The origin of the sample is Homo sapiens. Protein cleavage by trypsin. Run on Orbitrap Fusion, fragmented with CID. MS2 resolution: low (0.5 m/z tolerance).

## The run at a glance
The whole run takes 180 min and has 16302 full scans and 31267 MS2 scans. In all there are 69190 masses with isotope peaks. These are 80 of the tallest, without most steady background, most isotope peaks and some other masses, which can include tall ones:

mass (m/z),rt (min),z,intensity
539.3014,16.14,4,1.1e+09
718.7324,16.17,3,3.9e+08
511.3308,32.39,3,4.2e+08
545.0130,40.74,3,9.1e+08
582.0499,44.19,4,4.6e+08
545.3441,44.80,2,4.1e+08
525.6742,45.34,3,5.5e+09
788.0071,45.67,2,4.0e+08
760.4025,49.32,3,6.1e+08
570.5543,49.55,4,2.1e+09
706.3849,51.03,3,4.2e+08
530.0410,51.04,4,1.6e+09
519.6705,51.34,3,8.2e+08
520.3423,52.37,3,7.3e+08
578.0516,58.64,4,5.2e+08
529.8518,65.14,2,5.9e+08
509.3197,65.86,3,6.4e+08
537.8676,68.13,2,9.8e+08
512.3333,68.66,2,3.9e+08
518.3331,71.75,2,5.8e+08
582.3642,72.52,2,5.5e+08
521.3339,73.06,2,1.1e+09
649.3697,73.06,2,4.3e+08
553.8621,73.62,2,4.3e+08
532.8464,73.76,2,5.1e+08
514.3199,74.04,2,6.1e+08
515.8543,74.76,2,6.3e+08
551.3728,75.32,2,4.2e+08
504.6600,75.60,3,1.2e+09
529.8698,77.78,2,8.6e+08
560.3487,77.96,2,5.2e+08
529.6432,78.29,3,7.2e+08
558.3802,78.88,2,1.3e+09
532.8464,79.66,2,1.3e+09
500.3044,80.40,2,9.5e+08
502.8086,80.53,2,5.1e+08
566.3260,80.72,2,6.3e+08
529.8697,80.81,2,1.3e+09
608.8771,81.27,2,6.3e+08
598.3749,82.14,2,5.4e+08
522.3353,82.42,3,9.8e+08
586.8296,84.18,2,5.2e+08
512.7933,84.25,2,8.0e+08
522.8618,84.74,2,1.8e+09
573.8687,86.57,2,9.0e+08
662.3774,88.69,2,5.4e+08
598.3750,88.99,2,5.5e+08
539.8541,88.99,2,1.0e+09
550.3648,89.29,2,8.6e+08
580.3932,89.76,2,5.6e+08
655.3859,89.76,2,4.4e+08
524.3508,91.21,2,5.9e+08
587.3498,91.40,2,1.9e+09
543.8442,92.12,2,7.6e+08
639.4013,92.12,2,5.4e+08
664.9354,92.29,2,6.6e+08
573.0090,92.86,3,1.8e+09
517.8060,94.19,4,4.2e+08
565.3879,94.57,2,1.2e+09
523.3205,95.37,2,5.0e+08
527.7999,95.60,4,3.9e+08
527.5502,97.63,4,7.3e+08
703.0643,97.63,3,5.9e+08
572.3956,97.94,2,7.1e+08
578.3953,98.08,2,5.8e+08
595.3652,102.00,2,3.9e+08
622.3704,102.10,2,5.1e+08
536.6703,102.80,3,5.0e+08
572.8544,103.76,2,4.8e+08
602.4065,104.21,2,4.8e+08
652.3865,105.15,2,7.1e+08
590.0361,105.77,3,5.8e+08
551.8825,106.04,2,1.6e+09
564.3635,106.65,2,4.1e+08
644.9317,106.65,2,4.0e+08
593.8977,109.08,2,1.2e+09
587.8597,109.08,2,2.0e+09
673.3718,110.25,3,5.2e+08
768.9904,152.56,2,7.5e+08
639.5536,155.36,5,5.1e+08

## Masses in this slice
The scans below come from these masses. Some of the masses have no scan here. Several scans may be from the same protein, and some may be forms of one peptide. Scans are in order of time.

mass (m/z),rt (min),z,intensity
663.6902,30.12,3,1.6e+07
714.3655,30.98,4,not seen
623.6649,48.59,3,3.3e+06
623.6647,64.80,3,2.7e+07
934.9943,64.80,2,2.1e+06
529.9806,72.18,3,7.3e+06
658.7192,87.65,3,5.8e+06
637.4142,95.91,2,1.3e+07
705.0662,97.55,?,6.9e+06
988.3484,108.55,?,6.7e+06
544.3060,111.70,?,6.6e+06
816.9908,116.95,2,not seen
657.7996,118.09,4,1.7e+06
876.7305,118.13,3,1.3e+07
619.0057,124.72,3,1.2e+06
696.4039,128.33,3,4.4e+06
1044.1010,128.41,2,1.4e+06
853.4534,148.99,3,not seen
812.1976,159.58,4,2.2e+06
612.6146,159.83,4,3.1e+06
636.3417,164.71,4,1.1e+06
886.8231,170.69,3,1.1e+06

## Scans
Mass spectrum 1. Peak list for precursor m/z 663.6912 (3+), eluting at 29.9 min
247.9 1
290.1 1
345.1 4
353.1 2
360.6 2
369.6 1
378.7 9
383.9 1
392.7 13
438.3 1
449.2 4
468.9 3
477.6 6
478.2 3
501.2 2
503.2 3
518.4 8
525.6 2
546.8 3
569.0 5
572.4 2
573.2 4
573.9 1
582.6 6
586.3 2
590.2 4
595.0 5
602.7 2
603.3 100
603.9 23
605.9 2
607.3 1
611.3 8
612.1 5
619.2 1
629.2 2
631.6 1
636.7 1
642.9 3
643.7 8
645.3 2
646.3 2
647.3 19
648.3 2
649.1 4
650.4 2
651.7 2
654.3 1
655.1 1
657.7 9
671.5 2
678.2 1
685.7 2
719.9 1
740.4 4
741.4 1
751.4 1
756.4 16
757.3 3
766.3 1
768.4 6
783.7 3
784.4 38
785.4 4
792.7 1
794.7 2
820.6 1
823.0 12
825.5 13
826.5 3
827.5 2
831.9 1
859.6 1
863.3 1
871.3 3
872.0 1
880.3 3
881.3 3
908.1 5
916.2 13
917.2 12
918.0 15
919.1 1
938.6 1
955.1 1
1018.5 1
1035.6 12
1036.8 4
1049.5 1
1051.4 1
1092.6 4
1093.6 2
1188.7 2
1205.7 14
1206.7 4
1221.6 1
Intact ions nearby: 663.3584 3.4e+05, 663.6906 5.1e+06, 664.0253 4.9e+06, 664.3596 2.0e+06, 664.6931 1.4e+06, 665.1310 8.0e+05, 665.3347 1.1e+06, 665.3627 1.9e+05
Interpretation: [TMT6plex]-GDGIPDRFSVLGSGLNR - very weak
Peak annotations: 603.3 y6 | 784.4 b6 | 756.4 a6 | 1205.7 y11 | 392.7 b6(2+) | 657.7 precursor-18(3+) | 908.1 b16(2+) | 1206.7 y11 iso1 | 785.4 b6 iso1 | 1188.7 y11-17 | 572.4 b4

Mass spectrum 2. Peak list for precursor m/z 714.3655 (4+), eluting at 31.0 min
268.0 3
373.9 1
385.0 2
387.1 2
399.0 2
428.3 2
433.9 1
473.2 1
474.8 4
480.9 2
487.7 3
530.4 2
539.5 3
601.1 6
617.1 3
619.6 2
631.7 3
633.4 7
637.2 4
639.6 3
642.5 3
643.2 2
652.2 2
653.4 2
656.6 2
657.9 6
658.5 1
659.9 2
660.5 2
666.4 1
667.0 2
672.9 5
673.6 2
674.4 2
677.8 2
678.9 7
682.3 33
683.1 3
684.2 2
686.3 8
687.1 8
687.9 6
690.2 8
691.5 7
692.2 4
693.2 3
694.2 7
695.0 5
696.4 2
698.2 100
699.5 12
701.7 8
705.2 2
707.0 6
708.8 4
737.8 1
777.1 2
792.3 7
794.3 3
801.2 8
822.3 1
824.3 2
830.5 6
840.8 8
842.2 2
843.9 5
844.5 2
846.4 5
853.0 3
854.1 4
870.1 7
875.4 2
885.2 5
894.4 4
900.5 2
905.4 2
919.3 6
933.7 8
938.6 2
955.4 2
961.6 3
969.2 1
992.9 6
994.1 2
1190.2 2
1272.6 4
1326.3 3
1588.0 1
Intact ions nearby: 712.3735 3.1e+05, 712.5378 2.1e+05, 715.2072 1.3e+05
Interpretation: unidentified

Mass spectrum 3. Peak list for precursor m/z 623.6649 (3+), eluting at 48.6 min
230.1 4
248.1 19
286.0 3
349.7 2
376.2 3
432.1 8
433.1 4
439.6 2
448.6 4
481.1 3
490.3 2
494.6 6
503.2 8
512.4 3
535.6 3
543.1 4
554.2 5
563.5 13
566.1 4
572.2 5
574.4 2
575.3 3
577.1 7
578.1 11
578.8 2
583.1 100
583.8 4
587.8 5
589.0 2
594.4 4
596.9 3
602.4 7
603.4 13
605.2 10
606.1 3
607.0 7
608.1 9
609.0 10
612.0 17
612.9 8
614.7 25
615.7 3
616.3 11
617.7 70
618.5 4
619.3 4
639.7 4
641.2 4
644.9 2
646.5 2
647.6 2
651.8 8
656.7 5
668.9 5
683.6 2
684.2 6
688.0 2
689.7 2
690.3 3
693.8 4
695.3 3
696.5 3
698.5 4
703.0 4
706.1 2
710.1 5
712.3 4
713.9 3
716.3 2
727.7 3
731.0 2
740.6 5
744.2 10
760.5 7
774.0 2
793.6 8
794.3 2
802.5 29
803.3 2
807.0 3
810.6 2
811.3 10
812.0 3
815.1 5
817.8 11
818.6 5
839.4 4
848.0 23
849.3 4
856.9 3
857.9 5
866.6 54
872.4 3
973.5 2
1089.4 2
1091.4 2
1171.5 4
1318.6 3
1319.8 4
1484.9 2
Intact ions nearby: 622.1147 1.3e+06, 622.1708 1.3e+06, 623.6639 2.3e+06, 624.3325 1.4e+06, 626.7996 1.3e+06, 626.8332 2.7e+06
Interpretation: [TMT6plex]-HPSFPTTQQLNVDR - very strong
Peak annotations: 617.7 precursor-18(3+) | 848.0 b13(2+) | 563.5 b8(2+) | 616.3 y5 | 744.2 y6 | 503.2 y4 | 1171.5 y10 | 872.4 y7 | 1318.6 y11 | 973.5 y8

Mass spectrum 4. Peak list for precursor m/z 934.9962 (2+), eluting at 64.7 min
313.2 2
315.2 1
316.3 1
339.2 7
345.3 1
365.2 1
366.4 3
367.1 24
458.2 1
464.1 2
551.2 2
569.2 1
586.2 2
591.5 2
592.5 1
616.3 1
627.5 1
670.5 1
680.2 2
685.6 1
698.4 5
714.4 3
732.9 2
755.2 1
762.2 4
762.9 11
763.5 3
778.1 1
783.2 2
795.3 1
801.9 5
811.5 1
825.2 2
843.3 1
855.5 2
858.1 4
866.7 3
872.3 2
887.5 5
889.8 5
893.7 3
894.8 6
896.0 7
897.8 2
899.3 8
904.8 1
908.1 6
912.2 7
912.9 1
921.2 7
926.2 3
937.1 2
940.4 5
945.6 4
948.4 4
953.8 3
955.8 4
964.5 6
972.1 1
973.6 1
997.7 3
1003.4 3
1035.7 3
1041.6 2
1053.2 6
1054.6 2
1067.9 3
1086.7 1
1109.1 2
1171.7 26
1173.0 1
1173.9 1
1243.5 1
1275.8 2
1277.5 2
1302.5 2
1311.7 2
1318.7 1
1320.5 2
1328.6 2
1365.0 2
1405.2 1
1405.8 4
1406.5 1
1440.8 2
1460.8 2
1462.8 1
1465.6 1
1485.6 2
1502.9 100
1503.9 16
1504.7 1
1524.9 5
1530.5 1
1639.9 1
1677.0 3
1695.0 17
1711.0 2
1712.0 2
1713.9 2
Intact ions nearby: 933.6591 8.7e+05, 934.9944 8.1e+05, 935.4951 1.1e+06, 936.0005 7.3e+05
Interpretation: [TMT6plex]-HPSFPTTQQLNVDR - very strong
Peak annotations: 1502.9 y13 | 1171.7 y10 | 367.1 b1 | 1695.0 b13 | 1503.9 y13 iso1 | 339.2 a1 | 698.4 b4 | 1405.8 y12 | 926.2 precursor-18(2+) | 1677.0 b13-18 | 997.7 b7

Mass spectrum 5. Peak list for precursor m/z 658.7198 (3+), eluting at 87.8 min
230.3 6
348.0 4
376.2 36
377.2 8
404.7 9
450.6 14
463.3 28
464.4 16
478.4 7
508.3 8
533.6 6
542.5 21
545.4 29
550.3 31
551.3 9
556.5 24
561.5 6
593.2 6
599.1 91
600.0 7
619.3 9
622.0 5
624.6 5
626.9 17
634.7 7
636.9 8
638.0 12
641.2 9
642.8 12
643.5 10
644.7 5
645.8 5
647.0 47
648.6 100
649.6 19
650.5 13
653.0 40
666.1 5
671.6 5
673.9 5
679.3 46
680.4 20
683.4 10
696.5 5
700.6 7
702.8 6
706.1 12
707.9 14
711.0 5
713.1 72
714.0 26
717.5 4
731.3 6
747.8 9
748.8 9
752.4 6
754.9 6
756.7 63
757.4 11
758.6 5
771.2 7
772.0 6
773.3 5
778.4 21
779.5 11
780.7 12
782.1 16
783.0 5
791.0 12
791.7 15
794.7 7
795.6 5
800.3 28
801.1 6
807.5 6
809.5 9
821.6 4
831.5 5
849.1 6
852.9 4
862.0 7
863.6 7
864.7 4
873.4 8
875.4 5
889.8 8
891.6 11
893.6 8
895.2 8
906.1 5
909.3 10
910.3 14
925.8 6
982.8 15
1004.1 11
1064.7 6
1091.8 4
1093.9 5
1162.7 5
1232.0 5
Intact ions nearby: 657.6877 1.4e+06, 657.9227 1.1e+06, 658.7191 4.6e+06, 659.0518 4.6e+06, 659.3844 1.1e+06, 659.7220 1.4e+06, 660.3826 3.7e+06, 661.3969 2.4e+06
Interpretation: [TMT6plex]-KHEALFQLVESSK[TMT6plex] - weak; K[TMT6plex]HEALFQLVESSK[TMT6plex] - weak
Peak annotations, assuming the first: 648.6 b9(2+) | 599.1 b8(2+) | 713.1 b10(2+) | 756.7 b11(2+) | 679.3 y4 | 653.0 precursor-18(3+) | 376.2 y1 | 550.3 y3 | 463.3 y2 | 778.4 y5 | 542.5 b7(2+) | 680.4 y4 iso1 | 791.0 b12-18(2+) | 779.5 y5 iso1 | 891.6 y6 | 404.7 b5(2+) | 551.3 y3 iso1 | 377.2 y1 iso1

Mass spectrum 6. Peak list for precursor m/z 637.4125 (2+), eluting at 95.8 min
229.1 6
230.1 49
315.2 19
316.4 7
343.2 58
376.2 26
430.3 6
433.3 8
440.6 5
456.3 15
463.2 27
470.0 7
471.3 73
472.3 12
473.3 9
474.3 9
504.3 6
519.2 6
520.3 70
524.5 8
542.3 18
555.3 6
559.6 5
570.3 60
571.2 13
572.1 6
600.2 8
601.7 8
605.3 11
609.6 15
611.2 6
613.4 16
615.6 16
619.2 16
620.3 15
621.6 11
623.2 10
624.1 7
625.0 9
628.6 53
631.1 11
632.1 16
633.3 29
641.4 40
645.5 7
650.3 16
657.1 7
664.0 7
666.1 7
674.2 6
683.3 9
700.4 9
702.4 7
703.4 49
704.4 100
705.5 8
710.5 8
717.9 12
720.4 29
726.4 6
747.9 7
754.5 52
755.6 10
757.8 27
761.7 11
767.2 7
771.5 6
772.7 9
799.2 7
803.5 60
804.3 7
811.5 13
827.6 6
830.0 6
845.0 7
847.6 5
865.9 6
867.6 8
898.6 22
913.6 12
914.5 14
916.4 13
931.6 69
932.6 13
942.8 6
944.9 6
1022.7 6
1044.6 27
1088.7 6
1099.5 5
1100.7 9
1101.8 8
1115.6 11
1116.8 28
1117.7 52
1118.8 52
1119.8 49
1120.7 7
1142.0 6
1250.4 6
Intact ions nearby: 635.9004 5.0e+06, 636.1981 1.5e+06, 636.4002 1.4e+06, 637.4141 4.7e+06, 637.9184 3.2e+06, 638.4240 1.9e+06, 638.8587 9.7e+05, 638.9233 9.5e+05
Interpretation: [TMT6plex]-LQVALGSK[TMT6plex] - very strong
Peak annotations: 704.4 y5 | 471.3 b2 | 520.3 y3 | 931.6 y7 | 803.5 y6 | 570.3 b3 | 343.2 b1 | 628.6 precursor-18(2+) | 754.5 b5 | 641.4 b4 | 633.3 y4 | 463.2 y2 | 376.2 y1 | 898.6 b7 | 315.2 a1 | 542.3 a3 | 613.4 a4 | 914.5 y7-17 | 571.2 b3 iso1 | 932.6 y7 iso1 | 811.5 b6 | 472.3 b2 iso1 | 755.6 b5 iso1 | 705.5 y5 iso1

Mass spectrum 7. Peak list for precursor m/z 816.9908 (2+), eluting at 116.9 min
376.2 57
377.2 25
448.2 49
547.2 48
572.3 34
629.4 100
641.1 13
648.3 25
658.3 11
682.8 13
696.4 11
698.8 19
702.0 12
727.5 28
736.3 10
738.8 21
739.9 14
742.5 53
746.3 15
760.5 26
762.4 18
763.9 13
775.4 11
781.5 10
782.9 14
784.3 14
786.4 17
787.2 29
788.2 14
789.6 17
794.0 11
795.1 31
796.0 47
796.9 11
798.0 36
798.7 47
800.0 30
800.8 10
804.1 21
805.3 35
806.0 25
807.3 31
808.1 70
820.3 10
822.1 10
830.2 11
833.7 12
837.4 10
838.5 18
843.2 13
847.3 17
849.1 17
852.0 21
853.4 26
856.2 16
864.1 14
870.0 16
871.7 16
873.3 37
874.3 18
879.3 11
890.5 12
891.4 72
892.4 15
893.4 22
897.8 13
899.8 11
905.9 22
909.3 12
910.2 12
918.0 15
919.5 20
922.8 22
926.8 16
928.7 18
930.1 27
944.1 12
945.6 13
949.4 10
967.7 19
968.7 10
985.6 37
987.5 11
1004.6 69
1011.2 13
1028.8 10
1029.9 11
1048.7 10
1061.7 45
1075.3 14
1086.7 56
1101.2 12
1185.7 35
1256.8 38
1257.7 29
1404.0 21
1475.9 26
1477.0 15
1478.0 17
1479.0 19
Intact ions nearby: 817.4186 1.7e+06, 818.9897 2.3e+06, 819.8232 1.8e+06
Interpretation: [TMT6plex]-FAVTNQ[Deamidated]IGPVK[TMT6plex] - very strong
Peak annotations: 629.4 y4 | 891.4 b6 | 808.1 precursor-18(2+) | 1004.6 b7 | 376.2 y1 | 1086.7 y8 | 742.5 y5 | 448.2 b2 | 547.2 b3 | 1061.7 b8 | 1256.8 y10 | 985.6 y7 | 1185.7 y9 | 572.3 y3 | 648.3 b4 | 762.4 b5 | 871.7 y6 | 892.4 b6 iso1 | 987.5 b7-17

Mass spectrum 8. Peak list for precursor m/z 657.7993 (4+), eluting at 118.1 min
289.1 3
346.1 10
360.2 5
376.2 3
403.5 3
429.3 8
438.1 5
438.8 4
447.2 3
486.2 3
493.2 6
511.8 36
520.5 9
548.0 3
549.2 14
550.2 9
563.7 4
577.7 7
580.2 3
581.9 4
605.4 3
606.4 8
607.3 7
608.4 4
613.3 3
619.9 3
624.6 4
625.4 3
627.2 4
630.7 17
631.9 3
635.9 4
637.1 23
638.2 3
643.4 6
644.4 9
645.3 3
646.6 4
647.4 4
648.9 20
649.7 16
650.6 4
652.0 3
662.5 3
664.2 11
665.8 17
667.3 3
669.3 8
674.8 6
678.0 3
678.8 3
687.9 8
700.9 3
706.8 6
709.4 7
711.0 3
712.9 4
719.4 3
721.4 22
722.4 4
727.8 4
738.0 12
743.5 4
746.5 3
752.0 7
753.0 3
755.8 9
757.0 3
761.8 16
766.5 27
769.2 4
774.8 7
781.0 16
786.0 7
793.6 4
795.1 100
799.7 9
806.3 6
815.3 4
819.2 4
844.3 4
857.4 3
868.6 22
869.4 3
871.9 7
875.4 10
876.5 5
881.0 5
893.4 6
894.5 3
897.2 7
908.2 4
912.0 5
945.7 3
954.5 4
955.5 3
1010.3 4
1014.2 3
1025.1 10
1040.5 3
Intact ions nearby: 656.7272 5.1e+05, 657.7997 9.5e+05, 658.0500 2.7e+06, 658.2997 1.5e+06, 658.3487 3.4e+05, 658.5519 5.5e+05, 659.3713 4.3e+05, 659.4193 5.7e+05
Interpretation: [TMT6plex]-GGGFGGGSSFGGGSGFSGGGFGGGGFGGGR - very strong
Peak annotations: 795.1 y20(2+) | 766.5 y19(2+) | 637.1 y15(2+) | 868.6 y21(2+) | 721.4 y9 | 665.8 y16(2+) | 549.2 b11(2+) | 738.0 y18(2+) | 664.2 y8 | 346.1 y4 | 875.4 b9-18 | 550.2 y6 | 669.3 b15-18(2+) | 493.2 y5 | 893.4 b9 | 806.3 b8 | 876.5 b9-18 iso1 | 722.4 y9 iso1 | 289.1 y3 | 719.4 b7 | 605.4 b5 | 894.5 b9 iso1 | 1040.5 b10

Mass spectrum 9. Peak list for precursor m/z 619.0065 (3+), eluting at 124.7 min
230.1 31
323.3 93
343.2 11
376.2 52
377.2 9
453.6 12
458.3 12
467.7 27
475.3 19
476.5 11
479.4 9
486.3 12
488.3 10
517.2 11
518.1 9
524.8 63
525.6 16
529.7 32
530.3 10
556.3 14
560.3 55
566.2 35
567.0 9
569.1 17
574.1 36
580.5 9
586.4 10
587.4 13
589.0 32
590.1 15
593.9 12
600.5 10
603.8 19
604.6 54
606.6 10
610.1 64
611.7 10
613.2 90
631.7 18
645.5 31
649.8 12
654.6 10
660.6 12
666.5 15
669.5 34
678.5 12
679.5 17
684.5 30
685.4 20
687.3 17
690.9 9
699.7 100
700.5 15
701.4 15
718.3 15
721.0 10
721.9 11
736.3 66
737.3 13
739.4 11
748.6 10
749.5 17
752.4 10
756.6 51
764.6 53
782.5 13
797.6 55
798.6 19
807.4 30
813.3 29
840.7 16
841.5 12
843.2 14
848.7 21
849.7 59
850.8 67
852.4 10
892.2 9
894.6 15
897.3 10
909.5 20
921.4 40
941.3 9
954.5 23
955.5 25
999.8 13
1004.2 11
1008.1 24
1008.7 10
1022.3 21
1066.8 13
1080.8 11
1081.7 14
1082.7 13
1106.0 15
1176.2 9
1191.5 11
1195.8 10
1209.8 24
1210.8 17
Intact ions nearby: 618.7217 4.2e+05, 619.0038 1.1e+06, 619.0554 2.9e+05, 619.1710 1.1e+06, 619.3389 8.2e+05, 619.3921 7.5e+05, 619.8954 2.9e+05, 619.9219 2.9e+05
Interpretation: [TMT6plex]-LDILIHNAGISSC[Carbamidomethyl]GR - very strong
Peak annotations: 699.7 y13(2+) | 613.2 precursor-18(3+) | 736.3 y7 | 524.8 b7(2+) | 797.6 b5 | 560.3 b8(2+) | 921.4 y9 | 566.2 y5 | 529.7 y10(2+) | 589.0 b9(2+) | 645.5 b10(2+) | 807.4 y8 | 684.5 b4 | 798.6 b5 iso1 | 737.3 y7 iso1 | 458.3 b2 | 343.2 b1 | 586.4 y11(2+)

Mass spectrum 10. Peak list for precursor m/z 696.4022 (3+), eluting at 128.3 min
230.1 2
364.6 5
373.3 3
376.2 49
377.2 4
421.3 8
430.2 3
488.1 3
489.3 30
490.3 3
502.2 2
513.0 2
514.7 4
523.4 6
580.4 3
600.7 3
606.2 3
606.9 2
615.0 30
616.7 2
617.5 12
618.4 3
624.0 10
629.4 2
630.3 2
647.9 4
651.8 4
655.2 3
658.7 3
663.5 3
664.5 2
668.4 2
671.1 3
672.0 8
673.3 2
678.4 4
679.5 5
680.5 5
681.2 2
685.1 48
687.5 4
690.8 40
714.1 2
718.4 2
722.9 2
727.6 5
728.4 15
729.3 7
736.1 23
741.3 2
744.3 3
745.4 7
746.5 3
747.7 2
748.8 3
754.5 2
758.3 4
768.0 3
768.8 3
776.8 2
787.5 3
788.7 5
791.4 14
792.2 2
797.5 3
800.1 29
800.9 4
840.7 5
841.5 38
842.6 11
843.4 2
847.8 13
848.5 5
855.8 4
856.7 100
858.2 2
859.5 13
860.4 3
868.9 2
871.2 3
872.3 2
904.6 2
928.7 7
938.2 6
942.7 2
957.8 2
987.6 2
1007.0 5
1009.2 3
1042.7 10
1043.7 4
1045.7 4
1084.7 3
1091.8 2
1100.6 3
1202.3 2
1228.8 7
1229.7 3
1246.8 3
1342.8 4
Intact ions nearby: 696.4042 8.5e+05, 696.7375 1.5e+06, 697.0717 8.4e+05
Interpretation: [TMT6plex]-TANLVISNWNQQIK[TMT6plex] - very strong
Peak annotations: 856.7 b13(2+) | 376.2 y1 | 841.5 b6 | 615.0 b9(2+) | 489.3 y2 | 800.1 b12(2+) | 736.1 b11(2+) | 728.4 b5 | 859.5 y5 | 847.8 b13-18(2+) or b13-17(2+) | 617.5 y3 | 842.6 b6 iso1 | 624.0 y8(2+) | 1042.7 b8 | 672.0 b10(2+) | 421.3 b6(2+) or y5-18(2+) | 1228.8 b9 | 745.4 y4 | 729.3 b5 iso1 | 680.5 y9(2+) | 1045.7 y6 | 377.2 y1 iso1 | 1043.7 b8 iso1 | 860.4 y5 iso1 | 580.4 y7(2+) | 490.3 y2 iso1 | 618.4 y3 iso1 | 1229.7 b9 iso1 | 1246.8 y8 | 746.5 y4 iso1 | 629.4 b4

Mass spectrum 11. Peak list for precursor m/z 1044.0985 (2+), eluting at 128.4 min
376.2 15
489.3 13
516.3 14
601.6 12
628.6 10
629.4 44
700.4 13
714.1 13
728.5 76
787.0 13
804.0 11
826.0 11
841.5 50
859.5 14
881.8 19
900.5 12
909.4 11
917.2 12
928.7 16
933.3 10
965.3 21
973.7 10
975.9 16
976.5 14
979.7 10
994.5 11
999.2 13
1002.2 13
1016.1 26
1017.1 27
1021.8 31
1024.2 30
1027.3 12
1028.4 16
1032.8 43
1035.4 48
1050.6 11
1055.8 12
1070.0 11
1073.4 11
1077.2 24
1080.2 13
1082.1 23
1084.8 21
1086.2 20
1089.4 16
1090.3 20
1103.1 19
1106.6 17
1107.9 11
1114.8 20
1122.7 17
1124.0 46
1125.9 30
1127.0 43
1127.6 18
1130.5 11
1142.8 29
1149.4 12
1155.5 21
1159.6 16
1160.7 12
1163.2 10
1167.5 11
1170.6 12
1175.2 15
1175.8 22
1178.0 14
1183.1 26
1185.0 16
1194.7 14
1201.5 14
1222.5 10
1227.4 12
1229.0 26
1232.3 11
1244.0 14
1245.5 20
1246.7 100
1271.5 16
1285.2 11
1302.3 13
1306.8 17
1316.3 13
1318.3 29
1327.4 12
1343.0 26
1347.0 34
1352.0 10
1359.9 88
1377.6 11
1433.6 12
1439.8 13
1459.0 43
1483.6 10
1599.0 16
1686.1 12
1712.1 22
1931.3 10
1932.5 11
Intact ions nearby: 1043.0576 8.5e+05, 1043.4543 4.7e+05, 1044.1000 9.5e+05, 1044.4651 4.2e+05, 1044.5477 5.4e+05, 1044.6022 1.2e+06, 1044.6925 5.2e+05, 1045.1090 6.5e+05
The same neutral mass as scan 10, in a different charge state and at about the same time. The peaks in common include scan 10's b4, b5, b6, y1, y2, y5 and y8.
Interpretation: [TMT6plex]-TANLVISNWNQQIK[TMT6plex] - very strong
Peak annotations: 1246.7 y8 | 1359.9 y9 | 728.5 b5 | 841.5 b6 | 1035.4 precursor-18(2+) | 629.4 b4 | 1459.0 y10 | 1712.1 b13 | 1159.6 y7 | 1599.0 b12 | 928.7 b7 | 376.2 y1 | 516.3 b3 | 859.5 y5 | 489.3 y2 | 1686.1 y12 | 601.6 a4 | 1160.7 y7 iso1

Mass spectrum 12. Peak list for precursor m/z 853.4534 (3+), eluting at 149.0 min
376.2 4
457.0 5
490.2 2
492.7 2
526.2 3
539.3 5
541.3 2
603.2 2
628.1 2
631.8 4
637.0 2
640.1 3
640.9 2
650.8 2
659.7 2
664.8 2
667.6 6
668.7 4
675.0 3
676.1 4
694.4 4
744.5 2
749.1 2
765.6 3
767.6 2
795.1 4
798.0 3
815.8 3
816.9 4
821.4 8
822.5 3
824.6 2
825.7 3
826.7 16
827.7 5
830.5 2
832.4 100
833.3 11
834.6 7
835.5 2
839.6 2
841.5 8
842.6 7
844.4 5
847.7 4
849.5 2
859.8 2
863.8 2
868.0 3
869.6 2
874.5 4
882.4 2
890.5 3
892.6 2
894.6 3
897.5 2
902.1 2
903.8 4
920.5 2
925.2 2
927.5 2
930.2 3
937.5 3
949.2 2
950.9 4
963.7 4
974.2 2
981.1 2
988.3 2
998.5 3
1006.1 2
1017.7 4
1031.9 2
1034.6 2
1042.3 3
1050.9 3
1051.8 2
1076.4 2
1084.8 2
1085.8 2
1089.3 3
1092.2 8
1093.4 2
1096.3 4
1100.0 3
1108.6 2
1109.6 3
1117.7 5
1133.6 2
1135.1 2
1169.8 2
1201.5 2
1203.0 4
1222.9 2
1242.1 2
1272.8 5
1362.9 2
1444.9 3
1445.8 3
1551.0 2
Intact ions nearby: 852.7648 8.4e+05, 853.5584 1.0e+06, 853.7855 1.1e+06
Interpretation: [TMT6plex]-FGFLTVTNLGVENM[Oxidation]NHYK[TMT6plex] - strong
Peak annotations: 539.3 y2 | 376.2 y1 | 694.4 b4 | 894.6 b6 | 1109.6 b8 | 937.5 y5 | 882.4 y13(2+)

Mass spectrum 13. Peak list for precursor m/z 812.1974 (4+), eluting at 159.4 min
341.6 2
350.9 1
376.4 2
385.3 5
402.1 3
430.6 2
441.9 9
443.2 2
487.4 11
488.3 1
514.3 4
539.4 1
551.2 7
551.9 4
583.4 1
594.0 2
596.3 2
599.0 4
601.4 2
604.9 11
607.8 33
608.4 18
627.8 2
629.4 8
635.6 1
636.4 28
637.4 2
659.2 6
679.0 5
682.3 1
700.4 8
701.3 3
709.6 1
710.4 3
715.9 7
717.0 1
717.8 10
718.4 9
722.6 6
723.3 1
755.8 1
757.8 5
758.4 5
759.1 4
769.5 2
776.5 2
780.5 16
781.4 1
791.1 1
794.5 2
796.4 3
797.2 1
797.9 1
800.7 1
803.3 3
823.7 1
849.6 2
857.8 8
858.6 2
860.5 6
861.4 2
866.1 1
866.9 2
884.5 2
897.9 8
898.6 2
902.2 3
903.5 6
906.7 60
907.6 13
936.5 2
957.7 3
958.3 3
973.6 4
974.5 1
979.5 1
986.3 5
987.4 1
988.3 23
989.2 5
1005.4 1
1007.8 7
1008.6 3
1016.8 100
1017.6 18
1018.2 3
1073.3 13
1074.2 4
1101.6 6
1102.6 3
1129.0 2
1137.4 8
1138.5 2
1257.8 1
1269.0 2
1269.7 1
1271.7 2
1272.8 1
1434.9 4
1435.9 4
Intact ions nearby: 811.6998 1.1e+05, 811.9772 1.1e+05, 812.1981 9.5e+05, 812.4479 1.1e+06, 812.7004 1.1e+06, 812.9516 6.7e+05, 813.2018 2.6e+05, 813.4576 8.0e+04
Interpretation: [TMT6plex]-NVASVC[Carbamidomethyl]LQIGYPTVASVPHSIINGYK[TMT6plex] - very strong
Peak annotations: 1016.8 y17(2+) | 906.7 y15(2+) | 607.8 b9(2+) | 636.4 b10(2+) | 988.3 y16(2+) | 1073.3 y18(2+) | 487.4 b7(2+) | 604.9 y15(3+) | 717.8 b11(2+) | 857.8 b14-18(2+) or y14(2+) | 1137.4 y19(2+) | 700.4 b5 | 629.4 y9(2+) | 860.5 b6 | 1101.6 b8 | 722.6 y11(2+) | 679.0 y10(2+) | 514.3 b3 | 1434.9 b11 | 973.6 b7 | 1102.6 b8 iso1 | 902.2 b15(2+) | 701.3 b5 iso1 | 710.4 y4 | 376.4 y1 | 596.3 y3 | 1271.7 b10 | 443.2 b2 | 861.4 b6 iso1 | 1272.8 b10 iso1 | 974.5 b7 iso1

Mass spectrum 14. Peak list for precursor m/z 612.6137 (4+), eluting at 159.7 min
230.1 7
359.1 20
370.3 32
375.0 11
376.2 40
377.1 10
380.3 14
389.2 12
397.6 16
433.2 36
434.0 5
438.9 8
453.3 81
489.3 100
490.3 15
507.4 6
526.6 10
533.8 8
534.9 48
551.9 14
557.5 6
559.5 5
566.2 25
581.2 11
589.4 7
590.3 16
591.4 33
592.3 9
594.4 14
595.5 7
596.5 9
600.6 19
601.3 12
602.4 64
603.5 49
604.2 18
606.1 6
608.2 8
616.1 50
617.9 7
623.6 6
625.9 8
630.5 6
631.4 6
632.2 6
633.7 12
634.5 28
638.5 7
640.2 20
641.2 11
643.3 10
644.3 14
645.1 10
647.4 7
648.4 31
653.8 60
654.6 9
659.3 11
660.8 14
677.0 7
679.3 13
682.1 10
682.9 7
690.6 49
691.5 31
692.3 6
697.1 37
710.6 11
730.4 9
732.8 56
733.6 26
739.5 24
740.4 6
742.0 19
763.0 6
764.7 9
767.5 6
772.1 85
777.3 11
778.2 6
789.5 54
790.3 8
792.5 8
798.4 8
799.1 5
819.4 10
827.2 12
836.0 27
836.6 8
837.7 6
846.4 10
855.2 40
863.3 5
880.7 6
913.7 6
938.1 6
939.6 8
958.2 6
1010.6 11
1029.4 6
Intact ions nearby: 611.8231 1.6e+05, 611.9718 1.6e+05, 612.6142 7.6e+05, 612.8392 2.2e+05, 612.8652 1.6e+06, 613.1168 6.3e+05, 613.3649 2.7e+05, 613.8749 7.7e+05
Interpretation: [TMT6plex]-EPPSHQYLSLTLLHLLK[TMT6plex] - very strong
Peak annotations: 489.3 y2 | 772.1 y11(2+) | 453.3 b6(2+) | 602.4 y3 | 653.8 b15(3+) | 732.8 b11-18(2+) | 789.5 b12-18(2+) | 616.1 b14(3+) | 690.6 y10(2+) | 534.9 b7(2+) | 376.2 y1 | 855.2 b13(2+) | 697.1 y16(3+) | 591.4 b8(2+) | 370.3 y4(2+) | 836.0 y12(2+) | 739.5 y4 | 640.2 b4 | 359.1 b1 | 742.0 b11(2+) | 590.3 y8(2+) | 490.3 y2 iso1 | 389.2 b5(2+) | 777.3 b5 | 641.2 b4 iso1 | 377.1 y1 iso1 | 798.4 b12(2+) | 533.8 y7(2+) | 778.2 b5 iso1 | 740.4 y4 iso1

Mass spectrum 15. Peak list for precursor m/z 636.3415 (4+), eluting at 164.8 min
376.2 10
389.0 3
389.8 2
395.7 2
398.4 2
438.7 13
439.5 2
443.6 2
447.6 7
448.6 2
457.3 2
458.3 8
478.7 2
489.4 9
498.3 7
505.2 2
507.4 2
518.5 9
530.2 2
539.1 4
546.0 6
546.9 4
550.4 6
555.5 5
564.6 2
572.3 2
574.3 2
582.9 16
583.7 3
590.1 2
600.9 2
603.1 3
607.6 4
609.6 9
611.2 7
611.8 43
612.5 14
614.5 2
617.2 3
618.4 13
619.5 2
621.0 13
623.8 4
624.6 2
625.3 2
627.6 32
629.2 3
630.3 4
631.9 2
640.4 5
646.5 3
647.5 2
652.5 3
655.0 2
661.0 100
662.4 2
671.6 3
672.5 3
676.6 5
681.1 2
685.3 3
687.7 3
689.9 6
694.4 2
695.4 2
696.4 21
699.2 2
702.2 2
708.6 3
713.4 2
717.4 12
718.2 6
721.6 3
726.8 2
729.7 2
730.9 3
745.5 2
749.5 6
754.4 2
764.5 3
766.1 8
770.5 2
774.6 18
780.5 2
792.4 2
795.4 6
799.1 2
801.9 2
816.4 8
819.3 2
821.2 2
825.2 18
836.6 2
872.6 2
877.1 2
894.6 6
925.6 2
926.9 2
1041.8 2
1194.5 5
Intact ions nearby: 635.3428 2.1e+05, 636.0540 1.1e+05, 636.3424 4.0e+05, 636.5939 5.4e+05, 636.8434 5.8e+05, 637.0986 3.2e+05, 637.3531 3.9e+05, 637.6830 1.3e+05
Interpretation: [TMT6plex]-FGFLTVTNLGVENMNHYK[TMT6plex] - very strong
Peak annotations: 661.0 y9(2+) | 611.8 b9(2+) | 825.2 y12(2+) | 774.6 y11(2+) | 582.9 y7(2+) | 717.4 y10(2+) | 376.2 y1 | 518.5 y6(2+) | 795.4 b5 | 894.6 b6

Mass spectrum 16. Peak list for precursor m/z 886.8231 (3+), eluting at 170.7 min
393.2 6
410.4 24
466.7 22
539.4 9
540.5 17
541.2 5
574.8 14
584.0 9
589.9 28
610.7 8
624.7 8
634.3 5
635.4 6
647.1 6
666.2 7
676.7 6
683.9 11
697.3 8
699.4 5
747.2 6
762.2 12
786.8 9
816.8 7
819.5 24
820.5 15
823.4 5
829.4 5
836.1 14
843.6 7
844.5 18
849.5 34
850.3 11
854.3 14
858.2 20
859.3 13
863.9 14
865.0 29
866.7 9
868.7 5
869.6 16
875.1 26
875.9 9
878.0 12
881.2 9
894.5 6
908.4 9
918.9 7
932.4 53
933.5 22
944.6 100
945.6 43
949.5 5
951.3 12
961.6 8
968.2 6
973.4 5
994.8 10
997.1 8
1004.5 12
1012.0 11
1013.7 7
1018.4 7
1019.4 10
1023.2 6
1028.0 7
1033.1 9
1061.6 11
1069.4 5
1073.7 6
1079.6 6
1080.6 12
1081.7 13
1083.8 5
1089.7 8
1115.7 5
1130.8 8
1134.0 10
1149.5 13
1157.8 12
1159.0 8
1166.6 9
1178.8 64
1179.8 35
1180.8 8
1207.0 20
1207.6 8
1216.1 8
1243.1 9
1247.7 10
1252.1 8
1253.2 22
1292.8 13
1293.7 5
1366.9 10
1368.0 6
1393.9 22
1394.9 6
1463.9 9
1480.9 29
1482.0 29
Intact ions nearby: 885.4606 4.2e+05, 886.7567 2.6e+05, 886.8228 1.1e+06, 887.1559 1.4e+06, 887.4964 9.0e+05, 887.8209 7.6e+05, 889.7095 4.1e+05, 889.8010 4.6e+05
Interpretation: [TMT6plex]-YIQQGIFSVTNPHPEIFLVAR - very strong
Peak annotations: 944.6 y8 | 1178.8 y10 | 932.4 b6 | 945.6 y8 iso1 | 1179.8 y10 iso1 | 1482.0 b11 iso1 | 1480.9 b11 | 589.9 y10(2+) | 819.5 b5 | 1393.9 y12 | 933.5 b6 iso1 | 858.2 b13(2+) | 820.5 b5 iso1 | 863.9 y15(2+) | 1292.8 y11 | 1081.7 y9 | 1157.8 b18(2+) | 1061.6 b7-18 | 683.9 b10(2+) | 1247.7 b9-18 | 1366.9 b10 | 1134.0 y20(2+) | 881.2 precursor-18(3+) | 1243.1 b20(2+) | 1166.6 b8 | 1207.6 b19(2+) | 393.2 b1 | 1394.9 y12 iso1 | 647.1 y11(2+) | 1368.0 b10 iso1 | 747.2 y13(2+) | 1079.6 b7 | 634.3 b3 | 1293.7 y11 iso1

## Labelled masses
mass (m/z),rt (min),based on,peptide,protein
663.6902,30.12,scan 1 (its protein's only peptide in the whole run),[TMT6plex]-GDGIPDRFSVLGSGLNR (only a guess),"IGLV9-49, if the peptide is right (rests on one peptide)"
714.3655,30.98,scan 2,unknown,-
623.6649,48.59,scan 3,[TMT6plex]-HPSFPTTQQLNVDR,NID2
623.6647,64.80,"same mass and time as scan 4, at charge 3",[TMT6plex]-HPSFPTTQQLNVDR,NID2
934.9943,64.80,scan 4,[TMT6plex]-HPSFPTTQQLNVDR,NID2
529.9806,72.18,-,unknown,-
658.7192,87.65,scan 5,[TMT6plex]-KHEALFQLVESSK[TMT6plex] (site uncertain),NOSTRIN
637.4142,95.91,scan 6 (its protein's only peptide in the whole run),[TMT6plex]-LQVALGSK[TMT6plex],TLR3 (rests on one peptide)
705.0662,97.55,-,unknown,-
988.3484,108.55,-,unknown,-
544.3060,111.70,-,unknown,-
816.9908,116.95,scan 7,[TMT6plex]-FAVTNQ[Deamidated]IGPVK[TMT6plex],NID2
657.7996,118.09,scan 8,[TMT6plex]-GGGFGGGSSFGGGSGFSGGGFGGGGFGGGR,"KRT2 (or a close relative), a contaminant"
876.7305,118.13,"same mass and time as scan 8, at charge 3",[TMT6plex]-GGGFGGGSSFGGGSGFSGGGFGGGGFGGGR,"KRT2 (or a close relative), a contaminant"
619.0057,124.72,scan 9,[TMT6plex]-LDILIHNAGISSC[Carbamidomethyl]GR,DHRS13
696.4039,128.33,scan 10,[TMT6plex]-TANLVISNWNQQIK[TMT6plex],NOSTRIN
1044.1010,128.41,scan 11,[TMT6plex]-TANLVISNWNQQIK[TMT6plex],NOSTRIN
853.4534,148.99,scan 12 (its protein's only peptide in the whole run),[TMT6plex]-FGFLTVTNLGVENM[Oxidation]NHYK[TMT6plex],PTPN9 (rests on one peptide)
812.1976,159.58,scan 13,[TMT6plex]-NVASVC[Carbamidomethyl]LQIGYPTVASVPHSIINGYK[TMT6plex],RPLP0
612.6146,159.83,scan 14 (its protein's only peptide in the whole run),[TMT6plex]-EPPSHQYLSLTLLHLLK[TMT6plex],USP30 (rests on one peptide)
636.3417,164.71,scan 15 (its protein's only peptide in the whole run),[TMT6plex]-FGFLTVTNLGVENMNHYK[TMT6plex],PTPN9 (rests on one peptide)
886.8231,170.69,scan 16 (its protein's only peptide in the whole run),[TMT6plex]-YIQQGIFSVTNPHPEIFLVAR,DOCK11 (rests on one peptide)

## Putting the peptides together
- Scans 3, 4 and 7: 2 peptides of Nidogen-2 (NID2, Q14112). These scans cover residues 715-728 and 742-752 of its 1375 residues.
- Scans 5, 10 and 11: 2 peptides of Nostrin (NOSTRIN, Q8IVI9). These scans cover residues 122-135 and 146-158 of its 506 residues.